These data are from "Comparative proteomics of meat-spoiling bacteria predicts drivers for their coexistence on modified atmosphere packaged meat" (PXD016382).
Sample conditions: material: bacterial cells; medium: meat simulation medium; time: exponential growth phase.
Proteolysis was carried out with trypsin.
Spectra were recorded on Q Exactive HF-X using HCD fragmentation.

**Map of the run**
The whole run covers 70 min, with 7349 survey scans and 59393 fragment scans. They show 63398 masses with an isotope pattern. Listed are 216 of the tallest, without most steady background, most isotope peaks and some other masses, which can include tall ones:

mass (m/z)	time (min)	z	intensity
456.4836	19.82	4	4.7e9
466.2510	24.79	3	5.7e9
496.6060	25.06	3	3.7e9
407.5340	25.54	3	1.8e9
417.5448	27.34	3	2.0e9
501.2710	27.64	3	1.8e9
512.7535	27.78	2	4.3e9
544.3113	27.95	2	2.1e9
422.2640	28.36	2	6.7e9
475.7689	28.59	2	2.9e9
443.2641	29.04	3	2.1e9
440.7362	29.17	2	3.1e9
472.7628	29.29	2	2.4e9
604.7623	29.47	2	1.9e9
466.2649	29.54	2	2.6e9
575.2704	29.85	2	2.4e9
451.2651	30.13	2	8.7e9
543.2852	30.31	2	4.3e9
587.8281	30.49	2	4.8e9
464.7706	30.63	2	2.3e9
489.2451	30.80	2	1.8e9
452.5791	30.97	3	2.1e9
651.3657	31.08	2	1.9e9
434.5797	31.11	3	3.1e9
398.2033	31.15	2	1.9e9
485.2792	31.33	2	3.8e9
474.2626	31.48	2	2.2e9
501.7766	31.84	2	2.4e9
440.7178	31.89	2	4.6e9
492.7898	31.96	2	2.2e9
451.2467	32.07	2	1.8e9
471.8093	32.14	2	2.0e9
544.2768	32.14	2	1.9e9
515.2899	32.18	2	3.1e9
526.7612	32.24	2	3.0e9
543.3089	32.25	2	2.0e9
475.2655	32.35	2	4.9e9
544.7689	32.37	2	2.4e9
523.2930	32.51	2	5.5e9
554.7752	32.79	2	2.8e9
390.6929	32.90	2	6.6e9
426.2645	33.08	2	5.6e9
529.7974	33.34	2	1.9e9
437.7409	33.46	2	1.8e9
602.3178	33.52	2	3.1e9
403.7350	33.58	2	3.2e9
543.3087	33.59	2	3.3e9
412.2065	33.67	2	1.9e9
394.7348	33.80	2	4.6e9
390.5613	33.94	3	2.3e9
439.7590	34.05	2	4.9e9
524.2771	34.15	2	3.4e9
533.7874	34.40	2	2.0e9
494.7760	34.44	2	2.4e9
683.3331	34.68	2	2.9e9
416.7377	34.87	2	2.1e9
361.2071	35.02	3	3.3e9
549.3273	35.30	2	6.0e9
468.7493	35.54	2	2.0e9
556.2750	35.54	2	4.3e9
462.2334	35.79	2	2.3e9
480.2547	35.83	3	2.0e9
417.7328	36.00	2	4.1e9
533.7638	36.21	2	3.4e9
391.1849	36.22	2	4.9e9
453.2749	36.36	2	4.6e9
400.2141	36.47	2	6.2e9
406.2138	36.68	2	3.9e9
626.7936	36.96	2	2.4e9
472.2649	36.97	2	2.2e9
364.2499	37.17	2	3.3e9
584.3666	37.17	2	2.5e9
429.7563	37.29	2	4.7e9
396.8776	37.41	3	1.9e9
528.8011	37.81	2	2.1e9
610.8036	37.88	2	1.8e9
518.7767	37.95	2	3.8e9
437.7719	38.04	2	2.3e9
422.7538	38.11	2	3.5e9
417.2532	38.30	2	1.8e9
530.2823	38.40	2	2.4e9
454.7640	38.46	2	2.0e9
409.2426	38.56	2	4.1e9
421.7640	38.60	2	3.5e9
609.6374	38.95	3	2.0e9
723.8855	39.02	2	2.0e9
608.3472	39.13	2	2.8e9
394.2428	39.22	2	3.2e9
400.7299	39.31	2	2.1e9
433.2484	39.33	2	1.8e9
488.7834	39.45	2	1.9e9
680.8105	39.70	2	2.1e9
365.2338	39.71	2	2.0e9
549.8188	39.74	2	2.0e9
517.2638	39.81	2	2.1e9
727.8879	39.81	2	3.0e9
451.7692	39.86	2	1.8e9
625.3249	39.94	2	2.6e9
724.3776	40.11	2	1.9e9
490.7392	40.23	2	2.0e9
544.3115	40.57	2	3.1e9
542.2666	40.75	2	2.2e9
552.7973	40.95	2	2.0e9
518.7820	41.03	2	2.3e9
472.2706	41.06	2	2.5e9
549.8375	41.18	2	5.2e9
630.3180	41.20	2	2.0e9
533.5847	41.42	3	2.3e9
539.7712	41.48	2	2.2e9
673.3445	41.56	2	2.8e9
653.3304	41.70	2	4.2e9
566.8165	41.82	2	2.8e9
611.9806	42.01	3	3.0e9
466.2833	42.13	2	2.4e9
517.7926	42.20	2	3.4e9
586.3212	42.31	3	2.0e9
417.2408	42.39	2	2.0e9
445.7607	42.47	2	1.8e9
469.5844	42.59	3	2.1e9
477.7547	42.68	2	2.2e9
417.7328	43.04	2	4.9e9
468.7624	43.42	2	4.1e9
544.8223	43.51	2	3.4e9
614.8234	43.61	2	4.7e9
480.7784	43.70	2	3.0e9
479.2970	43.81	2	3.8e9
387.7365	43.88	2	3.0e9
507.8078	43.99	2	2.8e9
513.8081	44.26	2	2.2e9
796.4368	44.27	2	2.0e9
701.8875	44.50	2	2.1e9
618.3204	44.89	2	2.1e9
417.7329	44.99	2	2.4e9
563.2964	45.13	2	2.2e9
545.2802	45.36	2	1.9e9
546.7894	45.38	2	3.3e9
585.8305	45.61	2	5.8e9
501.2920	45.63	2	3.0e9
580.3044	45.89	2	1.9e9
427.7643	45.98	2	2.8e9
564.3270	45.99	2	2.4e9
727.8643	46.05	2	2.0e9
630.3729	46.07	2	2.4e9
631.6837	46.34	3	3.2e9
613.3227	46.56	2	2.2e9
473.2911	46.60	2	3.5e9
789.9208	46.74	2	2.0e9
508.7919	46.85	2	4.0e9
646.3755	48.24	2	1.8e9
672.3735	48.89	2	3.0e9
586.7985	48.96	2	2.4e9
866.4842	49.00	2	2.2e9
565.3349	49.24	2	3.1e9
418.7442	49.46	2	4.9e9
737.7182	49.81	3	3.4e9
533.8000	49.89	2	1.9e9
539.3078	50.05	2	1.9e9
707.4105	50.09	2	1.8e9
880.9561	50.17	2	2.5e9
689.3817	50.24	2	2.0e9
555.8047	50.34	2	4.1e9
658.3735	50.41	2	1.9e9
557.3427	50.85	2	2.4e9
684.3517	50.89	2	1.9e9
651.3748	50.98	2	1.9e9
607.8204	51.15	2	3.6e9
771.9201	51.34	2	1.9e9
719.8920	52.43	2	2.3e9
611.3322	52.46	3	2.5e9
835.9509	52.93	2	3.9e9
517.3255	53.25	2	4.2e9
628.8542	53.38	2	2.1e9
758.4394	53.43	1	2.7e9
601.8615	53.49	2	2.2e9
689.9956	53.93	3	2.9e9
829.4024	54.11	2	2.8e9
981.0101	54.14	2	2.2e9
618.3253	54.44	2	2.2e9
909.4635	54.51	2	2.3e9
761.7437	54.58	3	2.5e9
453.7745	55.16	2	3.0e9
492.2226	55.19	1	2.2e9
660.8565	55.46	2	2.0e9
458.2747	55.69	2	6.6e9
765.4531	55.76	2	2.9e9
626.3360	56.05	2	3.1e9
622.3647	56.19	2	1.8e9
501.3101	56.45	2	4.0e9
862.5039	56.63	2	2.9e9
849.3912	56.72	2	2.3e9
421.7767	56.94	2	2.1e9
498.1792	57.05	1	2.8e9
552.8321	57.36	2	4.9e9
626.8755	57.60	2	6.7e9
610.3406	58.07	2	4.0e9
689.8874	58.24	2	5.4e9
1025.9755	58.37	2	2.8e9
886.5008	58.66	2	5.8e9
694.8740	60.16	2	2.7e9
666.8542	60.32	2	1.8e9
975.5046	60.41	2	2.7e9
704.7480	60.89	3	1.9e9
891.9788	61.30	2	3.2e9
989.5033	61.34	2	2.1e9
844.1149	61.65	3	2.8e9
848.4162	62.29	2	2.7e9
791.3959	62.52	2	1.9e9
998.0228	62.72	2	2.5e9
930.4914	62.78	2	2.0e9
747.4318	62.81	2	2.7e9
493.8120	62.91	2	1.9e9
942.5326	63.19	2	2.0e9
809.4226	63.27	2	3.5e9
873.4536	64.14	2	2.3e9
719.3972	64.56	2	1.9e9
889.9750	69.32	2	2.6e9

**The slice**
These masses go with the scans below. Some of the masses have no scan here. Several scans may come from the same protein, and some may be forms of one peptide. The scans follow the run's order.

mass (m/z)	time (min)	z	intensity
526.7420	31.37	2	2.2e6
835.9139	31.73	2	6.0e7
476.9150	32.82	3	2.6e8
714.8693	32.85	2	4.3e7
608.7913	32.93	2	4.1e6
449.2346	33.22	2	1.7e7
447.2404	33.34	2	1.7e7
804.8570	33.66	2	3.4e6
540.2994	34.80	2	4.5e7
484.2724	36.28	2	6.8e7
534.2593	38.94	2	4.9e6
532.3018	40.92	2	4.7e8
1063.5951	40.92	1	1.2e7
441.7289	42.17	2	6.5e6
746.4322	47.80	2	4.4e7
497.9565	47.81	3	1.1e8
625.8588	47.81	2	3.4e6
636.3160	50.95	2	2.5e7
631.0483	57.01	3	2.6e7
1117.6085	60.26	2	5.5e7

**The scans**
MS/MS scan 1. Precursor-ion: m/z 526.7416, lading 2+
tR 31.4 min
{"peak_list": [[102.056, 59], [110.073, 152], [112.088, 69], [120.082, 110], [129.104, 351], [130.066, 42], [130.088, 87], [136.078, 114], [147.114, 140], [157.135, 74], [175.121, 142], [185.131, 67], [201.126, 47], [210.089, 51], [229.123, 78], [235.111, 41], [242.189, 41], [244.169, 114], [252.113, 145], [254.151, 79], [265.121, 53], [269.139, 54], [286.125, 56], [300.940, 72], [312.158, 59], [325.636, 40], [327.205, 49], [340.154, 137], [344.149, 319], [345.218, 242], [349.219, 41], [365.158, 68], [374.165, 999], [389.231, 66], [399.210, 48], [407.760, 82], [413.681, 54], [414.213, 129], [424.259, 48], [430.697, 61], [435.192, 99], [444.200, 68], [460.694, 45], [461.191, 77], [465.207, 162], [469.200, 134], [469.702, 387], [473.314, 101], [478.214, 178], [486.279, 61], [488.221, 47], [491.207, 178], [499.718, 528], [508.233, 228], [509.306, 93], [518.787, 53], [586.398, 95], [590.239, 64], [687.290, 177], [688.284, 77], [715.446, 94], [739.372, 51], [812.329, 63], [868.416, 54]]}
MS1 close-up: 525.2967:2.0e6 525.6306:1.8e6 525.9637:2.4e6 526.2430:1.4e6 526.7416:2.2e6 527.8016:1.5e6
Likeliest peptide: unidentified

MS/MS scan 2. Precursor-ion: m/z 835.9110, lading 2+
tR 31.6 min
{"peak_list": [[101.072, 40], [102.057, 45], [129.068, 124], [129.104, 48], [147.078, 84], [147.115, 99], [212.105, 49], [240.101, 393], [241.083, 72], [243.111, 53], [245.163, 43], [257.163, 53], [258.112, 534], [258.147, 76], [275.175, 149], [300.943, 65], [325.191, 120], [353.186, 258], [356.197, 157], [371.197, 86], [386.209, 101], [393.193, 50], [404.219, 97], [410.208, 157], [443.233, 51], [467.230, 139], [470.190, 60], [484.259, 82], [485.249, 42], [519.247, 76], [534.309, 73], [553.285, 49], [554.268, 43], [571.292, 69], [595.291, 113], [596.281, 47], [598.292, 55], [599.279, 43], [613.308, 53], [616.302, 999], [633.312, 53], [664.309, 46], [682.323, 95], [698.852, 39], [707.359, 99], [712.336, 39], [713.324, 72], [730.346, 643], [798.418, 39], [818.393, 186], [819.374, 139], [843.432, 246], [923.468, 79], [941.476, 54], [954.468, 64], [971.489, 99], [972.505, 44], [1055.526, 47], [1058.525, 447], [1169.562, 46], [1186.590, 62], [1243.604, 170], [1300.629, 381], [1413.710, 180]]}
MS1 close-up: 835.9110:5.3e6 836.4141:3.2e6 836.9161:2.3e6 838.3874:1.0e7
Likeliest peptide: EQLGGQSQINPDEQK
P(correct): 99%
Source protein: YueI family protein (KIJ12_00490, A0A9Q3SW13)
Annotated peaks: 147.115 -> y1; 275.175 -> y2; 404.219 -> y3; 519.247 -> y4; 616.302 -> y5; 730.346 -> y6; 843.432 -> y7; 971.489 -> y8; 1058.525 -> y9; 1186.590 -> y10; 1243.604 -> y11; 1300.629 -> y12; 1413.710 -> y13; 707.359 -> y13++; 258.112 -> b2; 371.197 -> b3; 941.476 -> b9; 1055.526 -> b10; 129.104 -> y1-H2O; 257.163 -> y2-H2O; 258.147 -> y2-NH3; 386.209 -> y3-H2O; 598.292 -> y5-H2O; 599.279 -> y5-NH3; 712.336 -> y6-H2O; 713.324 -> y6-NH3; 954.468 -> y8-NH3; 1169.562 -> y10-NH3; 698.852 -> y13-NH3++; 240.101 -> b2-H2O; 241.083 -> b2-NH3; 353.186 -> b3-H2O; 410.208 -> b4-H2O; 467.230 -> b5-H2O; 595.291 -> b6-H2O; 682.323 -> b7-H2O; 923.468 -> b9-H2O; 102.057 -> a1; 212.105 -> int NP; 243.111 -> int GGQ; 325.191 -> int INP; 356.197 -> int QIN; 443.233 -> int SQIN; 470.190 -> int PDEQ; 101.072 -> imm Q

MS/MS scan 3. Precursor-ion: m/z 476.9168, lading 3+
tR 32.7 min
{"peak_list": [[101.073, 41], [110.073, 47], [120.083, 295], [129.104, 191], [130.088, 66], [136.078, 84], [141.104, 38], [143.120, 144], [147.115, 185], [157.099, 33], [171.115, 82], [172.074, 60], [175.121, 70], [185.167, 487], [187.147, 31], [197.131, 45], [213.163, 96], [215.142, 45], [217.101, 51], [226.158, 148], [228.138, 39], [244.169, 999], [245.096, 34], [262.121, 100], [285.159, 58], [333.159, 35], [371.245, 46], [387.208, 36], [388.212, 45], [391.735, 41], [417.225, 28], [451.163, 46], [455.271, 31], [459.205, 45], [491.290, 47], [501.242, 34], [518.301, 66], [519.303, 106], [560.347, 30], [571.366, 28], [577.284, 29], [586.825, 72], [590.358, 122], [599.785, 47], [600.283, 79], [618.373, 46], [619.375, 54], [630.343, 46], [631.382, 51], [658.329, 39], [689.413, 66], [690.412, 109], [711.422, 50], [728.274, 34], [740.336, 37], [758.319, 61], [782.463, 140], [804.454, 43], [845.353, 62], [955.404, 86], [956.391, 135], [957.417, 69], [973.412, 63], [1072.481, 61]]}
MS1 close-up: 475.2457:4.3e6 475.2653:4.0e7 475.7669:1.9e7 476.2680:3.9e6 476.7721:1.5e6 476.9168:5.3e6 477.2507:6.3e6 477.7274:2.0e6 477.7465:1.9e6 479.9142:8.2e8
Likeliest peptide: LVQSHDYNLDPK
P(correct): 90%
Source protein: Uncharacterized protein (C122C_1073, A0ABM9V6P6)
Annotated peaks: 147.115 -> y1; 244.169 -> y2; 501.242 -> y8++; 658.329 -> y11++; 213.163 -> b2; 129.104 -> y1-H2O; 130.088 -> y1-NH3; 226.158 -> y2-H2O; 599.785 -> y10-H2O++; 600.283 -> y10-NH3++; 185.167 -> a2; 101.073 -> imm Q; 110.073 -> imm H; 136.078 -> imm Y

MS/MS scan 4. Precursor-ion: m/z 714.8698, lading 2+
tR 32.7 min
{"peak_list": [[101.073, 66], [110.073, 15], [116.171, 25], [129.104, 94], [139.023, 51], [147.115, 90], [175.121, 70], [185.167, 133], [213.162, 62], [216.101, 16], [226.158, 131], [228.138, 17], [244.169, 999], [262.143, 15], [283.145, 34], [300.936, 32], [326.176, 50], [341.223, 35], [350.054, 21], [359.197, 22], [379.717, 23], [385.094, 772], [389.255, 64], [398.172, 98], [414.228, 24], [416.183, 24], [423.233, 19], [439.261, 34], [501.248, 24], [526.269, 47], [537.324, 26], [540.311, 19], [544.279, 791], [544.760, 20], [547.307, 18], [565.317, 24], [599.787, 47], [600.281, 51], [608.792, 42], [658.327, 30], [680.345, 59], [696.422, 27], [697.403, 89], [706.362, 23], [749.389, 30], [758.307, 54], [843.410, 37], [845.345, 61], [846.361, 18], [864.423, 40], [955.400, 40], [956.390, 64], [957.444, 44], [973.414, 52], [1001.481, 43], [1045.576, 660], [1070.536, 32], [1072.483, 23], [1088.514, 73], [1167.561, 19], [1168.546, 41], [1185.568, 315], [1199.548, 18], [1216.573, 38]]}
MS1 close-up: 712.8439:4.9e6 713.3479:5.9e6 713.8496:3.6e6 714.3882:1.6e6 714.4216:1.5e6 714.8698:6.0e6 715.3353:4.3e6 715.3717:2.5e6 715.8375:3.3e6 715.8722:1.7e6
The same neutral mass as scan 3, at another charge and at about the same time. The peaks in common include scan 3's b2, y1, y2, y8++ and y11++.
Likeliest peptide: LVQSHDYNLDPK
P(correct): 99%
Source protein: Uncharacterized protein (C122C_1073, A0ABM9V6P6)
Annotated peaks: 147.115 -> y1; 244.169 -> y2; 359.197 -> y3; 749.389 -> y6; 864.423 -> y7; 1001.481 -> y8; 501.248 -> y8++; 1088.514 -> y9; 544.760 -> y9++; 1216.573 -> y10; 608.792 -> y10++; 658.327 -> y11++; 213.162 -> b2; 341.223 -> b3; 565.317 -> b5; 680.345 -> b6; 843.410 -> b7; 1070.536 -> b9; 1185.568 -> b10; 129.104 -> y1-H2O; 226.158 -> y2-H2O; 1199.548 -> y10-NH3; 599.787 -> y10-H2O++; 600.281 -> y10-NH3++; 547.307 -> b5-H2O; 1167.561 -> b10-H2O; 1168.546 -> b10-NH3; 185.167 -> a2; 537.324 -> a5; 706.362 -> prec-NH3++; 326.176 -> int LDP; 101.073 -> imm Q; 110.073 -> imm H

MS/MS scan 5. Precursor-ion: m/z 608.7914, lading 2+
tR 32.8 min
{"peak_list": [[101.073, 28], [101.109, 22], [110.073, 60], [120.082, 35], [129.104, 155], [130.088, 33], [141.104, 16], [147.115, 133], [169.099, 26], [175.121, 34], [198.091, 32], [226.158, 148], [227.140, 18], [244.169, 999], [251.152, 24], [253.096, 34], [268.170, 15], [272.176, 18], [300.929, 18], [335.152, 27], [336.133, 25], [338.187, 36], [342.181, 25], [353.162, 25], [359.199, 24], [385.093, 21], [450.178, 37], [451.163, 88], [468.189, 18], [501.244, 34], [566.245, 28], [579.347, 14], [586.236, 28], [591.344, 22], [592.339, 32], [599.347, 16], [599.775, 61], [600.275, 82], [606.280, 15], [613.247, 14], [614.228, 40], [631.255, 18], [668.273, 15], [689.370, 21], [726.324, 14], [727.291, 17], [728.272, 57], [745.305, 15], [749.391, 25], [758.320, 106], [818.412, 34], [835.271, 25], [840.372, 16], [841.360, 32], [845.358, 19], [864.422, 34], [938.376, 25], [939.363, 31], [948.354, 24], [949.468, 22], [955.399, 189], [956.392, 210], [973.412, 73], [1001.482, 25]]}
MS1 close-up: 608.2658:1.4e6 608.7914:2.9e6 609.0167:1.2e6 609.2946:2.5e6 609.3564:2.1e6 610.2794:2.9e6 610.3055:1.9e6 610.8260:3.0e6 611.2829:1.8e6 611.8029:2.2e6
Compared with scan 4, the neutral mass is about 212.16 Da lighter. The peaks in common include scan 4's y1, y2, y3, y6, y7, y8 and y8++. Moved by the same mass: that scan's b5 to 353.162 (b3 here), b6 to 468.189 (b4 here), b7 to 631.255 (b5 here), b10 to 973.412 (b8 here).
Likeliest peptide: QSHDYNLDPK
P(correct): 99%
Source protein: Uncharacterized protein (C122C_1073, A0ABM9V6P6)
Annotated peaks: 147.115 -> y1; 244.169 -> y2; 359.199 -> y3; 749.391 -> y6; 864.422 -> y7; 1001.482 -> y8; 501.244 -> y8++; 353.162 -> b3; 468.189 -> b4; 631.255 -> b5; 745.305 -> b6; 973.412 -> b8; 129.104 -> y1-H2O; 130.088 -> y1-NH3; 226.158 -> y2-H2O; 227.140 -> y2-NH3; 198.091 -> b2-H2O; 335.152 -> b3-H2O; 336.133 -> b3-NH3; 450.178 -> b4-H2O; 451.163 -> b4-NH3; 613.247 -> b5-H2O; 614.228 -> b5-NH3; 727.291 -> b6-H2O; 728.272 -> b6-NH3; 840.372 -> b7-H2O; 841.360 -> b7-NH3; 955.399 -> b8-H2O; 956.392 -> b8-NH3; 101.073 -> a1; 600.275 -> prec-NH3++; 253.096 -> int HD; 101.109 -> imm K; 110.073 -> imm H

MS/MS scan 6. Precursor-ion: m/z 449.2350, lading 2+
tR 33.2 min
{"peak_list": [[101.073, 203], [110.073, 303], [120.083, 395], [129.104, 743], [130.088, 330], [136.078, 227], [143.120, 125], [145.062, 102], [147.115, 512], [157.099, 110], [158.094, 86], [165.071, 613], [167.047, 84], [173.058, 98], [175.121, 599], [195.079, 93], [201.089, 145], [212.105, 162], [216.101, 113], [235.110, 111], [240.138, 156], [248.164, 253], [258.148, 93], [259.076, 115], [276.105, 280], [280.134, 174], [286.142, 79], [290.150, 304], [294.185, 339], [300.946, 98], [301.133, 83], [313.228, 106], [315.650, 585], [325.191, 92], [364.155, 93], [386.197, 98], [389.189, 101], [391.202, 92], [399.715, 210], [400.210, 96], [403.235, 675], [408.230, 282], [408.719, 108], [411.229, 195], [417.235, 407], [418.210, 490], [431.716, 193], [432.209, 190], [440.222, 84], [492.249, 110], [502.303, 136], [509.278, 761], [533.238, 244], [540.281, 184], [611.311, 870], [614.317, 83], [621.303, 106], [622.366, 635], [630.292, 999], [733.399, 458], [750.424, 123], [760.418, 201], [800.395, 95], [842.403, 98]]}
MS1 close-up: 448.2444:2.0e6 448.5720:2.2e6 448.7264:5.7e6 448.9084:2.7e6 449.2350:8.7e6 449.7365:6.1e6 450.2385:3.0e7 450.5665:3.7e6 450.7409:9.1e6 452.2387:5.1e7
Likeliest peptide: M[Oxidation]QLTNFK
P(correct): 99%
Source protein: Uncharacterized protein (C122C_1073, A0ABM9V6P6)
Annotated peaks: 147.115 -> y1; 294.185 -> y2; 408.230 -> y3; 509.278 -> y4; 622.366 -> y5; 750.424 -> y6; 276.105 -> b2; 389.189 -> b3; 129.104 -> y1-H2O; 130.088 -> y1-NH3; 391.202 -> y3-NH3; 492.249 -> y4-NH3; 733.399 -> y6-NH3; 212.105 -> b2-CH4SO; 259.076 -> b2-NH3; 325.191 -> b3-CH4SO; 540.281 -> b5-CH4SO; 417.235 -> prec-CH4SO++; 101.073 -> imm Q; 120.083 -> imm F

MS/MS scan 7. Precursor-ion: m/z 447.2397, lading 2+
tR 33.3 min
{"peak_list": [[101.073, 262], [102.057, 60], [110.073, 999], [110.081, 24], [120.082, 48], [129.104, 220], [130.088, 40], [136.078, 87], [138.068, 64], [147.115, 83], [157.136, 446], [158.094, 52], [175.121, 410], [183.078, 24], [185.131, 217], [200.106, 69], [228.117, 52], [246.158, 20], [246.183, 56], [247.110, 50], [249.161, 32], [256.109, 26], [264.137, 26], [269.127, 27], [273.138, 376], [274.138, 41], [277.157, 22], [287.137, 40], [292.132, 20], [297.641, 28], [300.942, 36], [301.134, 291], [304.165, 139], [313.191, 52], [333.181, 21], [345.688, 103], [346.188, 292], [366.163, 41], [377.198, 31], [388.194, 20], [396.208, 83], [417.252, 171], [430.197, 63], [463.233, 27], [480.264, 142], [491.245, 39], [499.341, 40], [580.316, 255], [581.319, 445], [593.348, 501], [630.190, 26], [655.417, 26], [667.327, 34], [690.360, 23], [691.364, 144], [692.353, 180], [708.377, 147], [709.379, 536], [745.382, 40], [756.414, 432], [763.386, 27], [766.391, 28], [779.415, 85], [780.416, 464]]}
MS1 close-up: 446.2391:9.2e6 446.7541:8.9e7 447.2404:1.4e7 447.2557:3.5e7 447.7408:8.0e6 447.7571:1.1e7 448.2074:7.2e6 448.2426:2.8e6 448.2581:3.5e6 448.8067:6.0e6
Likeliest peptide: HYLGTFR
P(correct): 98%
Source protein: YueI family protein (KIJ12_00490, A0A9Q3SW13)
Annotated peaks: 175.121 -> y1; 480.264 -> y4; 593.348 -> y5; 756.414 -> y6; 301.134 -> b2; 158.094 -> y1-NH3; 463.233 -> y4-NH3; 396.208 -> b3-H2O; 273.138 -> a2; 110.073 -> imm H; 120.082 -> imm F; 136.078 -> imm Y
Further peaks fit a co-eluting peptide: LAQYIER/2 at m/z 446.75, with 185.131 -> b2; 304.165 -> y2; 313.191 -> b3; 417.252 -> y3; 580.316 -> y4; 708.377 -> y5; 779.415 -> y6

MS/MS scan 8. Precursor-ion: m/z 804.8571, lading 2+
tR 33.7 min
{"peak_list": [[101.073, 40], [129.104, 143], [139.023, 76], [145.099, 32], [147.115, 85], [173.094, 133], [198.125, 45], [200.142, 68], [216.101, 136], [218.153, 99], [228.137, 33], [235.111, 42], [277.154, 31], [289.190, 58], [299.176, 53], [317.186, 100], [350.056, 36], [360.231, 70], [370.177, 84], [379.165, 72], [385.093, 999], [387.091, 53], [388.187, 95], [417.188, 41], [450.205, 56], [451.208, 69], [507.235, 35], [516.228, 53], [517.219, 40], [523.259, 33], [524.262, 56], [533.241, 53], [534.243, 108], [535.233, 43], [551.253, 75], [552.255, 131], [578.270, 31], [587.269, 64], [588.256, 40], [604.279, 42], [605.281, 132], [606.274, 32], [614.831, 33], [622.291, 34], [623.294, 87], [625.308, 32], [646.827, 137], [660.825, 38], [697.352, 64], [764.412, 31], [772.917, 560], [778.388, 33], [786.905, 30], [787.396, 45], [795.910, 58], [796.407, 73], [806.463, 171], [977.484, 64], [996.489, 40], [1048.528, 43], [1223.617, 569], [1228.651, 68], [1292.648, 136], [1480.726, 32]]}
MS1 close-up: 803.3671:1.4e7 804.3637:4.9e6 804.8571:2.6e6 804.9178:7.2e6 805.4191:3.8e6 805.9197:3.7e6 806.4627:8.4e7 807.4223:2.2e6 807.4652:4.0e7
Likeliest peptide: not identified

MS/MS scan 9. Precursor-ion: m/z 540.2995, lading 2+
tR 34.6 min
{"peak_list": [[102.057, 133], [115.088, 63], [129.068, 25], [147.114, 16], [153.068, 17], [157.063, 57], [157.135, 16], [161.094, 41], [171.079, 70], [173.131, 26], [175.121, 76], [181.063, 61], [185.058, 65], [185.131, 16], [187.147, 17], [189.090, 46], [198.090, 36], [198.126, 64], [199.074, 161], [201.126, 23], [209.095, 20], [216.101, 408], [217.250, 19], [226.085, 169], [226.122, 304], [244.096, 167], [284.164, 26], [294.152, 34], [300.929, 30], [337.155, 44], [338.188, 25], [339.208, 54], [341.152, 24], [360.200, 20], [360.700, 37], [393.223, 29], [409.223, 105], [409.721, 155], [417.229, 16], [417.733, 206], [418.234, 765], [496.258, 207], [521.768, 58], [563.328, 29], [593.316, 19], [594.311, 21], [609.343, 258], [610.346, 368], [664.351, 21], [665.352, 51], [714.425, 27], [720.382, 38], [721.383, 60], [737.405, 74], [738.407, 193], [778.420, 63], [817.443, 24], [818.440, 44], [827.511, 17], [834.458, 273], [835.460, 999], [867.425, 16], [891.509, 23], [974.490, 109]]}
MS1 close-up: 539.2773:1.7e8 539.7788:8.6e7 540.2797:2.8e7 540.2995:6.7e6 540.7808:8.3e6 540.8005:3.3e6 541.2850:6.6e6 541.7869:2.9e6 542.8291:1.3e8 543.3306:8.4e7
Likeliest peptide: TSLSQGIVM[Oxidation]K
P(correct): 90%
Source protein: a variant or close relative of Uncharacterized protein (C122C_1073, A0ABM9V6P6)
Annotated peaks: 147.114 -> y1; 294.152 -> y2; 393.223 -> y3; 563.328 -> y5; 778.420 -> y7; 891.509 -> y8; 189.090 -> b2; 714.425 -> y7-CH4SO; 827.511 -> y8-CH4SO; 171.079 -> b2-H2O; 284.164 -> b3-H2O; 161.094 -> a2
Further peaks fit a co-eluting peptide: NEPQLSAYR/2 at m/z 539.28, with 175.121 -> y1; 244.096 -> b2; 338.188 -> y2; 341.152 -> b3; 409.223 -> y3; 496.258 -> y4; 609.343 -> y5; 737.405 -> y6; 834.458 -> y7

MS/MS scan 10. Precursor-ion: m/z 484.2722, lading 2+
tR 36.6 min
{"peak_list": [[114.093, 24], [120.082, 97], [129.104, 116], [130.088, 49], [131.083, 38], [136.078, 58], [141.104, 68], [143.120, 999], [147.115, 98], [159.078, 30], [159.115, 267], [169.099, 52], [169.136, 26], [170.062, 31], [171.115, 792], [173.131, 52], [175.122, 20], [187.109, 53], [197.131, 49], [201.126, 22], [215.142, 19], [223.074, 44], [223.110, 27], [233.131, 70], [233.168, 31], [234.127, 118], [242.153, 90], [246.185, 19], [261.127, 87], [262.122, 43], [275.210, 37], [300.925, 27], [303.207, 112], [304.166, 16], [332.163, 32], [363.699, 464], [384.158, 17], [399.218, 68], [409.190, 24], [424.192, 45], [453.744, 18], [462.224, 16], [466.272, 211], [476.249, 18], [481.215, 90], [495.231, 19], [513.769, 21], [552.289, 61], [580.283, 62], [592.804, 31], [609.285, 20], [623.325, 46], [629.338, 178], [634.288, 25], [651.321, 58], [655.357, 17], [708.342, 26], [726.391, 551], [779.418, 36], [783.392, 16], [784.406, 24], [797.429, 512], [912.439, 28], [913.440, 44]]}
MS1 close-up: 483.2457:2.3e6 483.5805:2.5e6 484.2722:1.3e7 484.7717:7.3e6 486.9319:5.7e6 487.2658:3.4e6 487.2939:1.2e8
Likeliest peptide: AVAPYYGVK
P(correct): 99%
Source protein: Uncharacterized protein (C122C_1073, A0ABM9V6P6)
Annotated peaks: 147.115 -> y1; 246.185 -> y2; 303.207 -> y3; 466.272 -> y4; 629.338 -> y5; 726.391 -> y6; 363.699 -> y6++; 797.429 -> y7; 399.218 -> y7++; 171.115 -> b2; 242.153 -> b3; 129.104 -> y1-H2O; 130.088 -> y1-NH3; 143.120 -> a2; 141.104 -> int AP-CO; 169.099 -> int AP; 233.131 -> int PY-CO; 261.127 -> int PY; 332.163 -> int APY; 384.158 -> int YYG; 424.192 -> int PYY; 481.215 -> int PYYG; 495.231 -> int APYY; 580.283 -> int PYYGV; 136.078 -> imm Y

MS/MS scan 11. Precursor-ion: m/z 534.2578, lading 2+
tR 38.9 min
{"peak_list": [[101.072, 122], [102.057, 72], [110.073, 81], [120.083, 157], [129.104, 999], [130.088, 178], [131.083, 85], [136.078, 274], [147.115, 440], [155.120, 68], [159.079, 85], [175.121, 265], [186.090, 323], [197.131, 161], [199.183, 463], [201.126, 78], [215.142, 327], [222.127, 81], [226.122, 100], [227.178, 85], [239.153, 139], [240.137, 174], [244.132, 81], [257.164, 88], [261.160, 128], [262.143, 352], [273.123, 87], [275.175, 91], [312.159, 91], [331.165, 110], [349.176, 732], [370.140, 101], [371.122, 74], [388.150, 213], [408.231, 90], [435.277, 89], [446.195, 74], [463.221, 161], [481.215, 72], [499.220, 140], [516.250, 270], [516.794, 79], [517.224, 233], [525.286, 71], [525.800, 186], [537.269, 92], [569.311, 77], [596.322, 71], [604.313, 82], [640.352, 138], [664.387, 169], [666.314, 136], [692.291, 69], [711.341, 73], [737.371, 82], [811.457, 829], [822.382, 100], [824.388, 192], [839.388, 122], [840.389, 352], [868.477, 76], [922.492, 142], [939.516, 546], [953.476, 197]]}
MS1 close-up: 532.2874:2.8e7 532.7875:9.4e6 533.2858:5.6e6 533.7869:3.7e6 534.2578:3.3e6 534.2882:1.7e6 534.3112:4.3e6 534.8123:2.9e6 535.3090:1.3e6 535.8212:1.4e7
Likeliest peptide: DIEDSVFDK
P(correct): 35%
Source protein: YaaL family protein (RAK27_12065, A0AAW9K4B4, Carnobacterium maltaromaticum), if the peptide is right
Annotated peaks: 147.115 -> y1; 262.143 -> y2; 839.388 -> y7; 130.088 -> y1-NH3; 244.132 -> y2-H2O; 201.126 -> a2; 120.083 -> imm F

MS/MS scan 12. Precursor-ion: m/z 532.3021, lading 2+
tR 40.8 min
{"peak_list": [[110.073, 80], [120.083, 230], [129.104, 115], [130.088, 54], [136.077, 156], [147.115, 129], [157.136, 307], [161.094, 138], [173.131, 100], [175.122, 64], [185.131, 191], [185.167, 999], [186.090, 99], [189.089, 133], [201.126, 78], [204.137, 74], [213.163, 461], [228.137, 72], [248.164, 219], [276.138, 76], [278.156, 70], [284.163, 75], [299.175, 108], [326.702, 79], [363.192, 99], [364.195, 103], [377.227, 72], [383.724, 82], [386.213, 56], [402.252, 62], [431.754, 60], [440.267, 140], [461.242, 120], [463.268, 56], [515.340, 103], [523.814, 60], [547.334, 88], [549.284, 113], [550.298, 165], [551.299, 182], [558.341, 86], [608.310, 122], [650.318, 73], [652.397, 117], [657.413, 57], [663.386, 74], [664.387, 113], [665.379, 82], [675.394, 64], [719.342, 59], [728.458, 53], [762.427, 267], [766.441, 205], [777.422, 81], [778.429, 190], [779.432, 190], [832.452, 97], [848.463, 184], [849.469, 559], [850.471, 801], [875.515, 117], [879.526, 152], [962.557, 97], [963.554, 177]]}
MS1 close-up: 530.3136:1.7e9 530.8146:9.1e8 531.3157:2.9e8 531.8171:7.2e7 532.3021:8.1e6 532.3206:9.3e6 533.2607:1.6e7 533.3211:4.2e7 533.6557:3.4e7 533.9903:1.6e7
Relative to scan 9, this peptide measures about 15.99 Da lighter. Recurring here: that scan's b2 and y1. Shifted by that mass: that scan's y2 to 278.156, y3 to 377.227, y5 to 547.334, y7 to 762.427, y8 to 875.515.
Likeliest peptide: TSLSQGIVMK
P(correct): 90%
Source protein: a variant or close relative of Uncharacterized protein (C122C_1073, A0ABM9V6P6)
Annotated peaks: 147.115 -> y1; 278.156 -> y2; 377.227 -> y3; 547.334 -> y5; 675.394 -> y6; 762.427 -> y7; 875.515 -> y8; 189.089 -> b2; 129.104 -> y1-H2O; 130.088 -> y1-NH3; 284.163 -> b3-H2O; 161.094 -> a2

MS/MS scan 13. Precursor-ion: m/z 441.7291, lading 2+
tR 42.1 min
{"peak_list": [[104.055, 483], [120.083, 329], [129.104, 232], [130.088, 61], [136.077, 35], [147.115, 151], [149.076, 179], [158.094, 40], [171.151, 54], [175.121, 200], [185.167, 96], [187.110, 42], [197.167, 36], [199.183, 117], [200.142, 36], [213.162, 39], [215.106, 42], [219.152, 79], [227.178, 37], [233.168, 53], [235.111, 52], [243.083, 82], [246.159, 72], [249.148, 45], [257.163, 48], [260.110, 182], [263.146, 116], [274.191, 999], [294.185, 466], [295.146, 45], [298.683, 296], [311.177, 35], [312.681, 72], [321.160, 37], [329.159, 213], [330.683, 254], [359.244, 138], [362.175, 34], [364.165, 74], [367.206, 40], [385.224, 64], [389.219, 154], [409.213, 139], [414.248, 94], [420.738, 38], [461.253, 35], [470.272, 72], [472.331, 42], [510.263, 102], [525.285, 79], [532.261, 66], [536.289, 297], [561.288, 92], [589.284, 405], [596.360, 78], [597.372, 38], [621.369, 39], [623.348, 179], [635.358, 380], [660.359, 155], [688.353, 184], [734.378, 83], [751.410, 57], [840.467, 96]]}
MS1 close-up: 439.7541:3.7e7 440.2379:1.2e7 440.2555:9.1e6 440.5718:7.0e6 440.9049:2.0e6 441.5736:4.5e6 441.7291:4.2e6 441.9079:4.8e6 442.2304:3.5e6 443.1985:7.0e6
Likeliest peptide: MQLTN[Deamidated]FK
P(correct): 99%
Source protein: Uncharacterized protein (C122C_1073, A0ABM9V6P6)
Annotated peaks: 147.115 -> y1; 294.185 -> y2; 409.213 -> y3; 510.263 -> y4; 623.348 -> y5; 751.410 -> y6; 260.110 -> b2; 129.104 -> y1-H2O; 130.088 -> y1-NH3; 734.378 -> y6-NH3; 367.206 -> y6-H2O++; 243.083 -> b2-NH3; 104.055 -> imm M; 120.083 -> imm F

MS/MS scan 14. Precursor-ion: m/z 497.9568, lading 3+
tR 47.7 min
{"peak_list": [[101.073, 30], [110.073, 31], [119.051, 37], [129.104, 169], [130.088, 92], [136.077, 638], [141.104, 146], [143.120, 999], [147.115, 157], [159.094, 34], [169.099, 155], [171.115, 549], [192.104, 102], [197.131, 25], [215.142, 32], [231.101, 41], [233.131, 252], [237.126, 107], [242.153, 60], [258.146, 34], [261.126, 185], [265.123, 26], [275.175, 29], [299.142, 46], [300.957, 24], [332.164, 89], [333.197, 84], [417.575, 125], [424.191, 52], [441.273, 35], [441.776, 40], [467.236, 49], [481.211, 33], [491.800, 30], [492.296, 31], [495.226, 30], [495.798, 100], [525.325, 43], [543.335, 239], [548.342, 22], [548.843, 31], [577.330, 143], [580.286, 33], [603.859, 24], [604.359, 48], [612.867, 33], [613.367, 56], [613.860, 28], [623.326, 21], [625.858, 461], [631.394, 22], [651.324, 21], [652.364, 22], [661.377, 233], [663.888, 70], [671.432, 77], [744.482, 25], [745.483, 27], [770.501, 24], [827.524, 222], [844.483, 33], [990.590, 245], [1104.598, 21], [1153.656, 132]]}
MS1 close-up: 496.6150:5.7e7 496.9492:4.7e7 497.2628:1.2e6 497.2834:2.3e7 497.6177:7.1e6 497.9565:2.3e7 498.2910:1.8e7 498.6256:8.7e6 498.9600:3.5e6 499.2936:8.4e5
Compared with scan 10, the neutral mass is about 524.32 Da heavier. Shared peaks include scan 10's b2, b3 and y1. Shifted by that mass, divided by the ion's charge: scan 10's y2 to 770.501 (y6 here), y3 to 827.524 (y7 here), y4 to 990.590 (y8 here), y5 to 1153.656 (y9 here), y6++ to 625.858 (y10++ here).
Likeliest peptide: AVAPYYGVKPLWK
P(correct): 99%
Source protein: Uncharacterized protein (C122C_1073, A0ABM9V6P6)
Annotated peaks: 147.115 -> y1; 333.197 -> y2; 543.335 -> y4; 671.432 -> y5; 770.501 -> y6; 827.524 -> y7; 990.590 -> y8; 495.798 -> y8++; 1153.656 -> y9; 577.330 -> y9++; 625.858 -> y10++; 417.575 -> y10+++; 661.377 -> y11++; 171.115 -> b2; 242.153 -> b3; 129.104 -> y1-H2O; 130.088 -> y1-NH3; 525.325 -> y4-H2O; 143.120 -> a2; 141.104 -> int AP-CO; 169.099 -> int AP; 233.131 -> int PY-CO; 261.126 -> int PY; 332.164 -> int APY; 424.191 -> int PYY; 481.211 -> int PYYG; 495.226 -> int APYY; 580.286 -> int PYYGV; 136.077 -> imm Y; 159.094 -> imm W

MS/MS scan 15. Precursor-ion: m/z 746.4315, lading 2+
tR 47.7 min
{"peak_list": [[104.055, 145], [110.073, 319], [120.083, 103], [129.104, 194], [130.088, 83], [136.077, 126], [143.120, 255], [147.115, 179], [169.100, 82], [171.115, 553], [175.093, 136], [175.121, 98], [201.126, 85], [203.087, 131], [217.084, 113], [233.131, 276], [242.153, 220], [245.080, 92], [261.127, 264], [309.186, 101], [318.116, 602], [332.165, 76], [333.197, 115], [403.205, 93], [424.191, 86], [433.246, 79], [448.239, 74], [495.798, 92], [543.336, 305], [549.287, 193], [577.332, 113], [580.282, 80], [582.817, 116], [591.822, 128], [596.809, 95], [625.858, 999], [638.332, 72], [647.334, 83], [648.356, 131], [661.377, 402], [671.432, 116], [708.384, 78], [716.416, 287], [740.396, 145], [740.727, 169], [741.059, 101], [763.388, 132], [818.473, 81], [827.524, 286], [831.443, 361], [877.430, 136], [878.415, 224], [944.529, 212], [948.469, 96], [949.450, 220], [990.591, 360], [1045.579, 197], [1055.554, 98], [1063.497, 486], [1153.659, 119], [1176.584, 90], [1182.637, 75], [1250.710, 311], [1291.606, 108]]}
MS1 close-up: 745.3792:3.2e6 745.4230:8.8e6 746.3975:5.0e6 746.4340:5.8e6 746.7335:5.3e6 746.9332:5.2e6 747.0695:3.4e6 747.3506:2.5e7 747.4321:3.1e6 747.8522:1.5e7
The same neutral mass as scan 14, at another charge and at about the same time. Recurring here: scan 14's y5, y7, y8, y8++, y9, y9++, y10++ and y11++.
Likeliest peptide: AVAPYYGVKPLWK
P(correct): 99%
Source protein: Uncharacterized protein (C122C_1073, A0ABM9V6P6)
Annotated peaks: 147.115 -> y1; 333.197 -> y2; 543.336 -> y4; 671.432 -> y5; 827.524 -> y7; 990.591 -> y8; 495.798 -> y8++; 1153.659 -> y9; 577.332 -> y9++; 1250.710 -> y10; 625.858 -> y10++; 661.377 -> y11++; 171.115 -> b2; 242.153 -> b3; 129.104 -> y1-H2O; 130.088 -> y1-NH3; 647.334 -> b6-H2O; 143.120 -> a2; 332.165 -> int APY; 424.191 -> int PYY; 580.282 -> int PYYGV; 708.384 -> int PYYGVK; 136.077 -> imm Y
Further peaks fit a co-eluting peptide: MADLNANDVTAAMR/2 at m/z 746.86, with 175.121 -> y1; 203.087 -> b2; 318.116 -> b3; 448.239 -> y4; 549.287 -> y5; 648.356 -> y6; 763.388 -> y7; 877.430 -> y8; 948.469 -> y9

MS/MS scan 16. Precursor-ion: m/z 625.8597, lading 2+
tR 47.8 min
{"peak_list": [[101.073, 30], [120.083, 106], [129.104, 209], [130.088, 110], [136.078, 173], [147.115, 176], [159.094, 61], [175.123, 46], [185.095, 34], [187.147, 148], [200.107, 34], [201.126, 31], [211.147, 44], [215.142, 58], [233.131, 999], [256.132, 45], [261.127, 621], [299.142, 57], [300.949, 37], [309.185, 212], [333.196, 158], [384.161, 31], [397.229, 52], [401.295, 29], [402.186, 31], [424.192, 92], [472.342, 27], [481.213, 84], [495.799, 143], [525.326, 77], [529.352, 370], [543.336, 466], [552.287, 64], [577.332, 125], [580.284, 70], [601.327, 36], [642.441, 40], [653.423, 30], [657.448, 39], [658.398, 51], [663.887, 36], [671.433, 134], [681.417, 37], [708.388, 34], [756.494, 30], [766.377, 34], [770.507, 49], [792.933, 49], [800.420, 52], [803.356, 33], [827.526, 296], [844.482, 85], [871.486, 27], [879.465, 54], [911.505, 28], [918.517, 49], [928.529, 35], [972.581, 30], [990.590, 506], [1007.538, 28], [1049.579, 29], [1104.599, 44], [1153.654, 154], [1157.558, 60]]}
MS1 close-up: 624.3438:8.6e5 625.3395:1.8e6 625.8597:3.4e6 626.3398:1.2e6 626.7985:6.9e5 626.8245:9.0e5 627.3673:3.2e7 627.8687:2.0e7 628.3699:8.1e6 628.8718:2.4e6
Compared with scan 15, the neutral mass is about 241.14 Da lighter. The two peak together, so the shorter may have broken off the longer in the ion source. Recurring here: scan 15's y2, y4, y5, y7, y8, y8++, y9 and y9++.
Likeliest peptide: PYYGVKPLWK
P(correct): 99%
Source protein: Uncharacterized protein (C122C_1073, A0ABM9V6P6)
Annotated peaks: 147.115 -> y1; 333.196 -> y2; 543.336 -> y4; 671.433 -> y5; 770.507 -> y6; 827.526 -> y7; 990.590 -> y8; 495.799 -> y8++; 1153.654 -> y9; 577.332 -> y9++; 261.127 -> b2; 424.192 -> b3; 481.213 -> b4; 580.284 -> b5; 708.388 -> b6; 918.517 -> b8; 1104.599 -> b9; 129.104 -> y1-H2O; 130.088 -> y1-NH3; 525.326 -> y4-H2O; 233.131 -> a2; 552.287 -> a5; 211.147 -> int PL; 384.161 -> int YYG; 397.229 -> int PLW; 136.078 -> imm Y; 159.094 -> imm W

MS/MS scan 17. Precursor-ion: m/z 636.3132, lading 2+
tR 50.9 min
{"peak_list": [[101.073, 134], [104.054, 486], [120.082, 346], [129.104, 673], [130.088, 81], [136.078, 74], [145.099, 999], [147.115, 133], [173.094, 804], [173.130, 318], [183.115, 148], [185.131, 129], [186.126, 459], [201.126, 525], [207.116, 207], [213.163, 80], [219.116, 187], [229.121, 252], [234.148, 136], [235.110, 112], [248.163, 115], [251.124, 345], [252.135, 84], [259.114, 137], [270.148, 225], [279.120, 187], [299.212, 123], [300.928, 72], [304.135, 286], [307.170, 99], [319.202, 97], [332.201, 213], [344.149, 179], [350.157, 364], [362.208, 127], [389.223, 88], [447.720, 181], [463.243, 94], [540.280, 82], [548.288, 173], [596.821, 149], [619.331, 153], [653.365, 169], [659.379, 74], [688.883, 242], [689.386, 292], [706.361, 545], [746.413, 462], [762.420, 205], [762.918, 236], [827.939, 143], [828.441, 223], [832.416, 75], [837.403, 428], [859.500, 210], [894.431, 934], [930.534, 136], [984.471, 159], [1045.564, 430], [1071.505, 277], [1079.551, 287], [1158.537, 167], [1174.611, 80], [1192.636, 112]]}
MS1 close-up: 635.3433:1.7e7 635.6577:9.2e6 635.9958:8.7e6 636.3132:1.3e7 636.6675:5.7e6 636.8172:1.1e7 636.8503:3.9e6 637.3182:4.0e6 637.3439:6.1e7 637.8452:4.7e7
Likeliest peptide: LSSFMSAWQSK
P(correct): 90%
Source protein: DUF4767 domain-containing protein (KIJ12_09310, A0A9Q3SZF2)
Annotated peaks: 147.115 -> y1; 234.148 -> y2; 362.208 -> y3; 548.288 -> y4; 619.331 -> y5; 706.361 -> y6; 837.403 -> y7; 984.471 -> y8; 1071.505 -> y9; 1158.537 -> y10; 201.126 -> b2; 129.104 -> y1-H2O; 130.088 -> y1-NH3; 183.115 -> b2-H2O; 270.148 -> b3-H2O; 173.130 -> a2; 101.073 -> imm Q; 104.054 -> imm M; 120.082 -> imm F

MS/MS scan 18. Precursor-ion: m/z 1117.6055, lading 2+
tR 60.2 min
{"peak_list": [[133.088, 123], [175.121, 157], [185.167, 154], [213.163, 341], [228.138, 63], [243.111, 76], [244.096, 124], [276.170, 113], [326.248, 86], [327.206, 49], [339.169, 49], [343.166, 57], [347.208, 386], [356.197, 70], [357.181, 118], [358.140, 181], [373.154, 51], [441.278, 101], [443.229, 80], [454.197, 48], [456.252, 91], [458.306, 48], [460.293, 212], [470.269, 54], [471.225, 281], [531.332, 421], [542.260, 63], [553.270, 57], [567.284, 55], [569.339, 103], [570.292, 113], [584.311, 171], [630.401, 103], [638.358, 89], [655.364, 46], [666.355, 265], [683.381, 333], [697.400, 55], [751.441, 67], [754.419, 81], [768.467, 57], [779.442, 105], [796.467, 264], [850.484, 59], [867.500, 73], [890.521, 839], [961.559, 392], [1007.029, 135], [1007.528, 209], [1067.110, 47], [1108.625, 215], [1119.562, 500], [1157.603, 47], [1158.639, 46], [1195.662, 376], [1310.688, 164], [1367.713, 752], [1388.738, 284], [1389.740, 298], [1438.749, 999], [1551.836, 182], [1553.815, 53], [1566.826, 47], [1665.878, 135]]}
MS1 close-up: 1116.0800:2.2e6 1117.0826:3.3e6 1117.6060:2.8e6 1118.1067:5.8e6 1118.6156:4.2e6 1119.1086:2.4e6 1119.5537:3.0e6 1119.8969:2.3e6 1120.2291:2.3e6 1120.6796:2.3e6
Likeliest peptide: VLIDQNIAGDSFAPYVAIATR
P(correct): 99%
Source protein: YueI family protein (KIJ12_00490, A0A9Q3SW13)
Annotated peaks: 175.121 -> y1; 276.170 -> y2; 347.208 -> y3; 460.293 -> y4; 531.332 -> y5; 630.401 -> y6; 890.521 -> y8; 961.559 -> y9; 1108.625 -> y10; 1195.662 -> y11; 1310.688 -> y12; 1367.713 -> y13; 1438.749 -> y14; 1551.836 -> y15; 1665.878 -> y16; 213.163 -> b2; 326.248 -> b3; 441.278 -> b4; 569.339 -> b5; 683.381 -> b6; 796.467 -> b7; 867.500 -> b8; 666.355 -> b6-NH3; 779.442 -> b7-NH3; 850.484 -> b8-NH3; 185.167 -> a2; 768.467 -> a7; 228.138 -> int NI; 243.111 -> int QN; 244.096 -> int DQ; 356.197 -> int QNI; 357.181 -> int IDQ; 358.140 -> int DQN; 470.269 -> int LIDQ; 471.225 -> int IDQN

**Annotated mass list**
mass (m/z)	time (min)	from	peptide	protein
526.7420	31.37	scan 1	not assigned	-
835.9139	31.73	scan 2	EQLGGQSQINPDEQK	YueI family protein (A0A9Q3SW13)
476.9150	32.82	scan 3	LVQSHDYNLDPK	Uncharacterized protein (A0ABM9V6P6)
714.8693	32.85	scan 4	LVQSHDYNLDPK	Uncharacterized protein (A0ABM9V6P6)
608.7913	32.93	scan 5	QSHDYNLDPK	Uncharacterized protein (A0ABM9V6P6)
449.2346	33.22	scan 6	M[Oxidation]QLTNFK	Uncharacterized protein (A0ABM9V6P6)
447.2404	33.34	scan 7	HYLGTFR	YueI family protein (A0A9Q3SW13)
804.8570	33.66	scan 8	not assigned	-
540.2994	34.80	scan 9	TSLSQGIVM[Oxidation]K	a variant or close relative of Uncharacterized protein (A0ABM9V6P6)
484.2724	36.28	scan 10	AVAPYYGVK	Uncharacterized protein (A0ABM9V6P6)
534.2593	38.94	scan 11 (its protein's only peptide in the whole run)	DIEDSVFDK (only a guess)	YaaL family protein (A0AAW9K4B4), if the peptide is right (rests on one peptide)
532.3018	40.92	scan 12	TSLSQGIVMK	a variant or close relative of Uncharacterized protein (A0ABM9V6P6)
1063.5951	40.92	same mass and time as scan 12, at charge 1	TSLSQGIVMK	a variant or close relative of Uncharacterized protein (A0ABM9V6P6)
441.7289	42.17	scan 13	MQLTN[Deamidated]FK	Uncharacterized protein (A0ABM9V6P6)
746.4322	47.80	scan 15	AVAPYYGVKPLWK	Uncharacterized protein (A0ABM9V6P6)
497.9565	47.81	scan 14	AVAPYYGVKPLWK	Uncharacterized protein (A0ABM9V6P6)
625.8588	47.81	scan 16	PYYGVKPLWK	Uncharacterized protein (A0ABM9V6P6)
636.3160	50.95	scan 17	LSSFMSAWQSK	DUF4767 domain-containing protein (A0A9Q3SZF2)
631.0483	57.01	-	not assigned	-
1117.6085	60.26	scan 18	VLIDQNIAGDSFAPYVAIATR	YueI family protein (A0A9Q3SW13)

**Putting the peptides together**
- Scans 2, 7 and 18: 3 peptides of YueI family protein (KIJ12_00490, A0A9Q3SW13). These scans cover residues 10-31 and 64-84 of its 123 residues.
- Scans 3, 4, 5, 6, 9, 10, 12, 13, 14, 15 and 16: 7 peptides of Uncharacterized protein (C122C_1073, A0ABM9V6P6) or of its close relatives.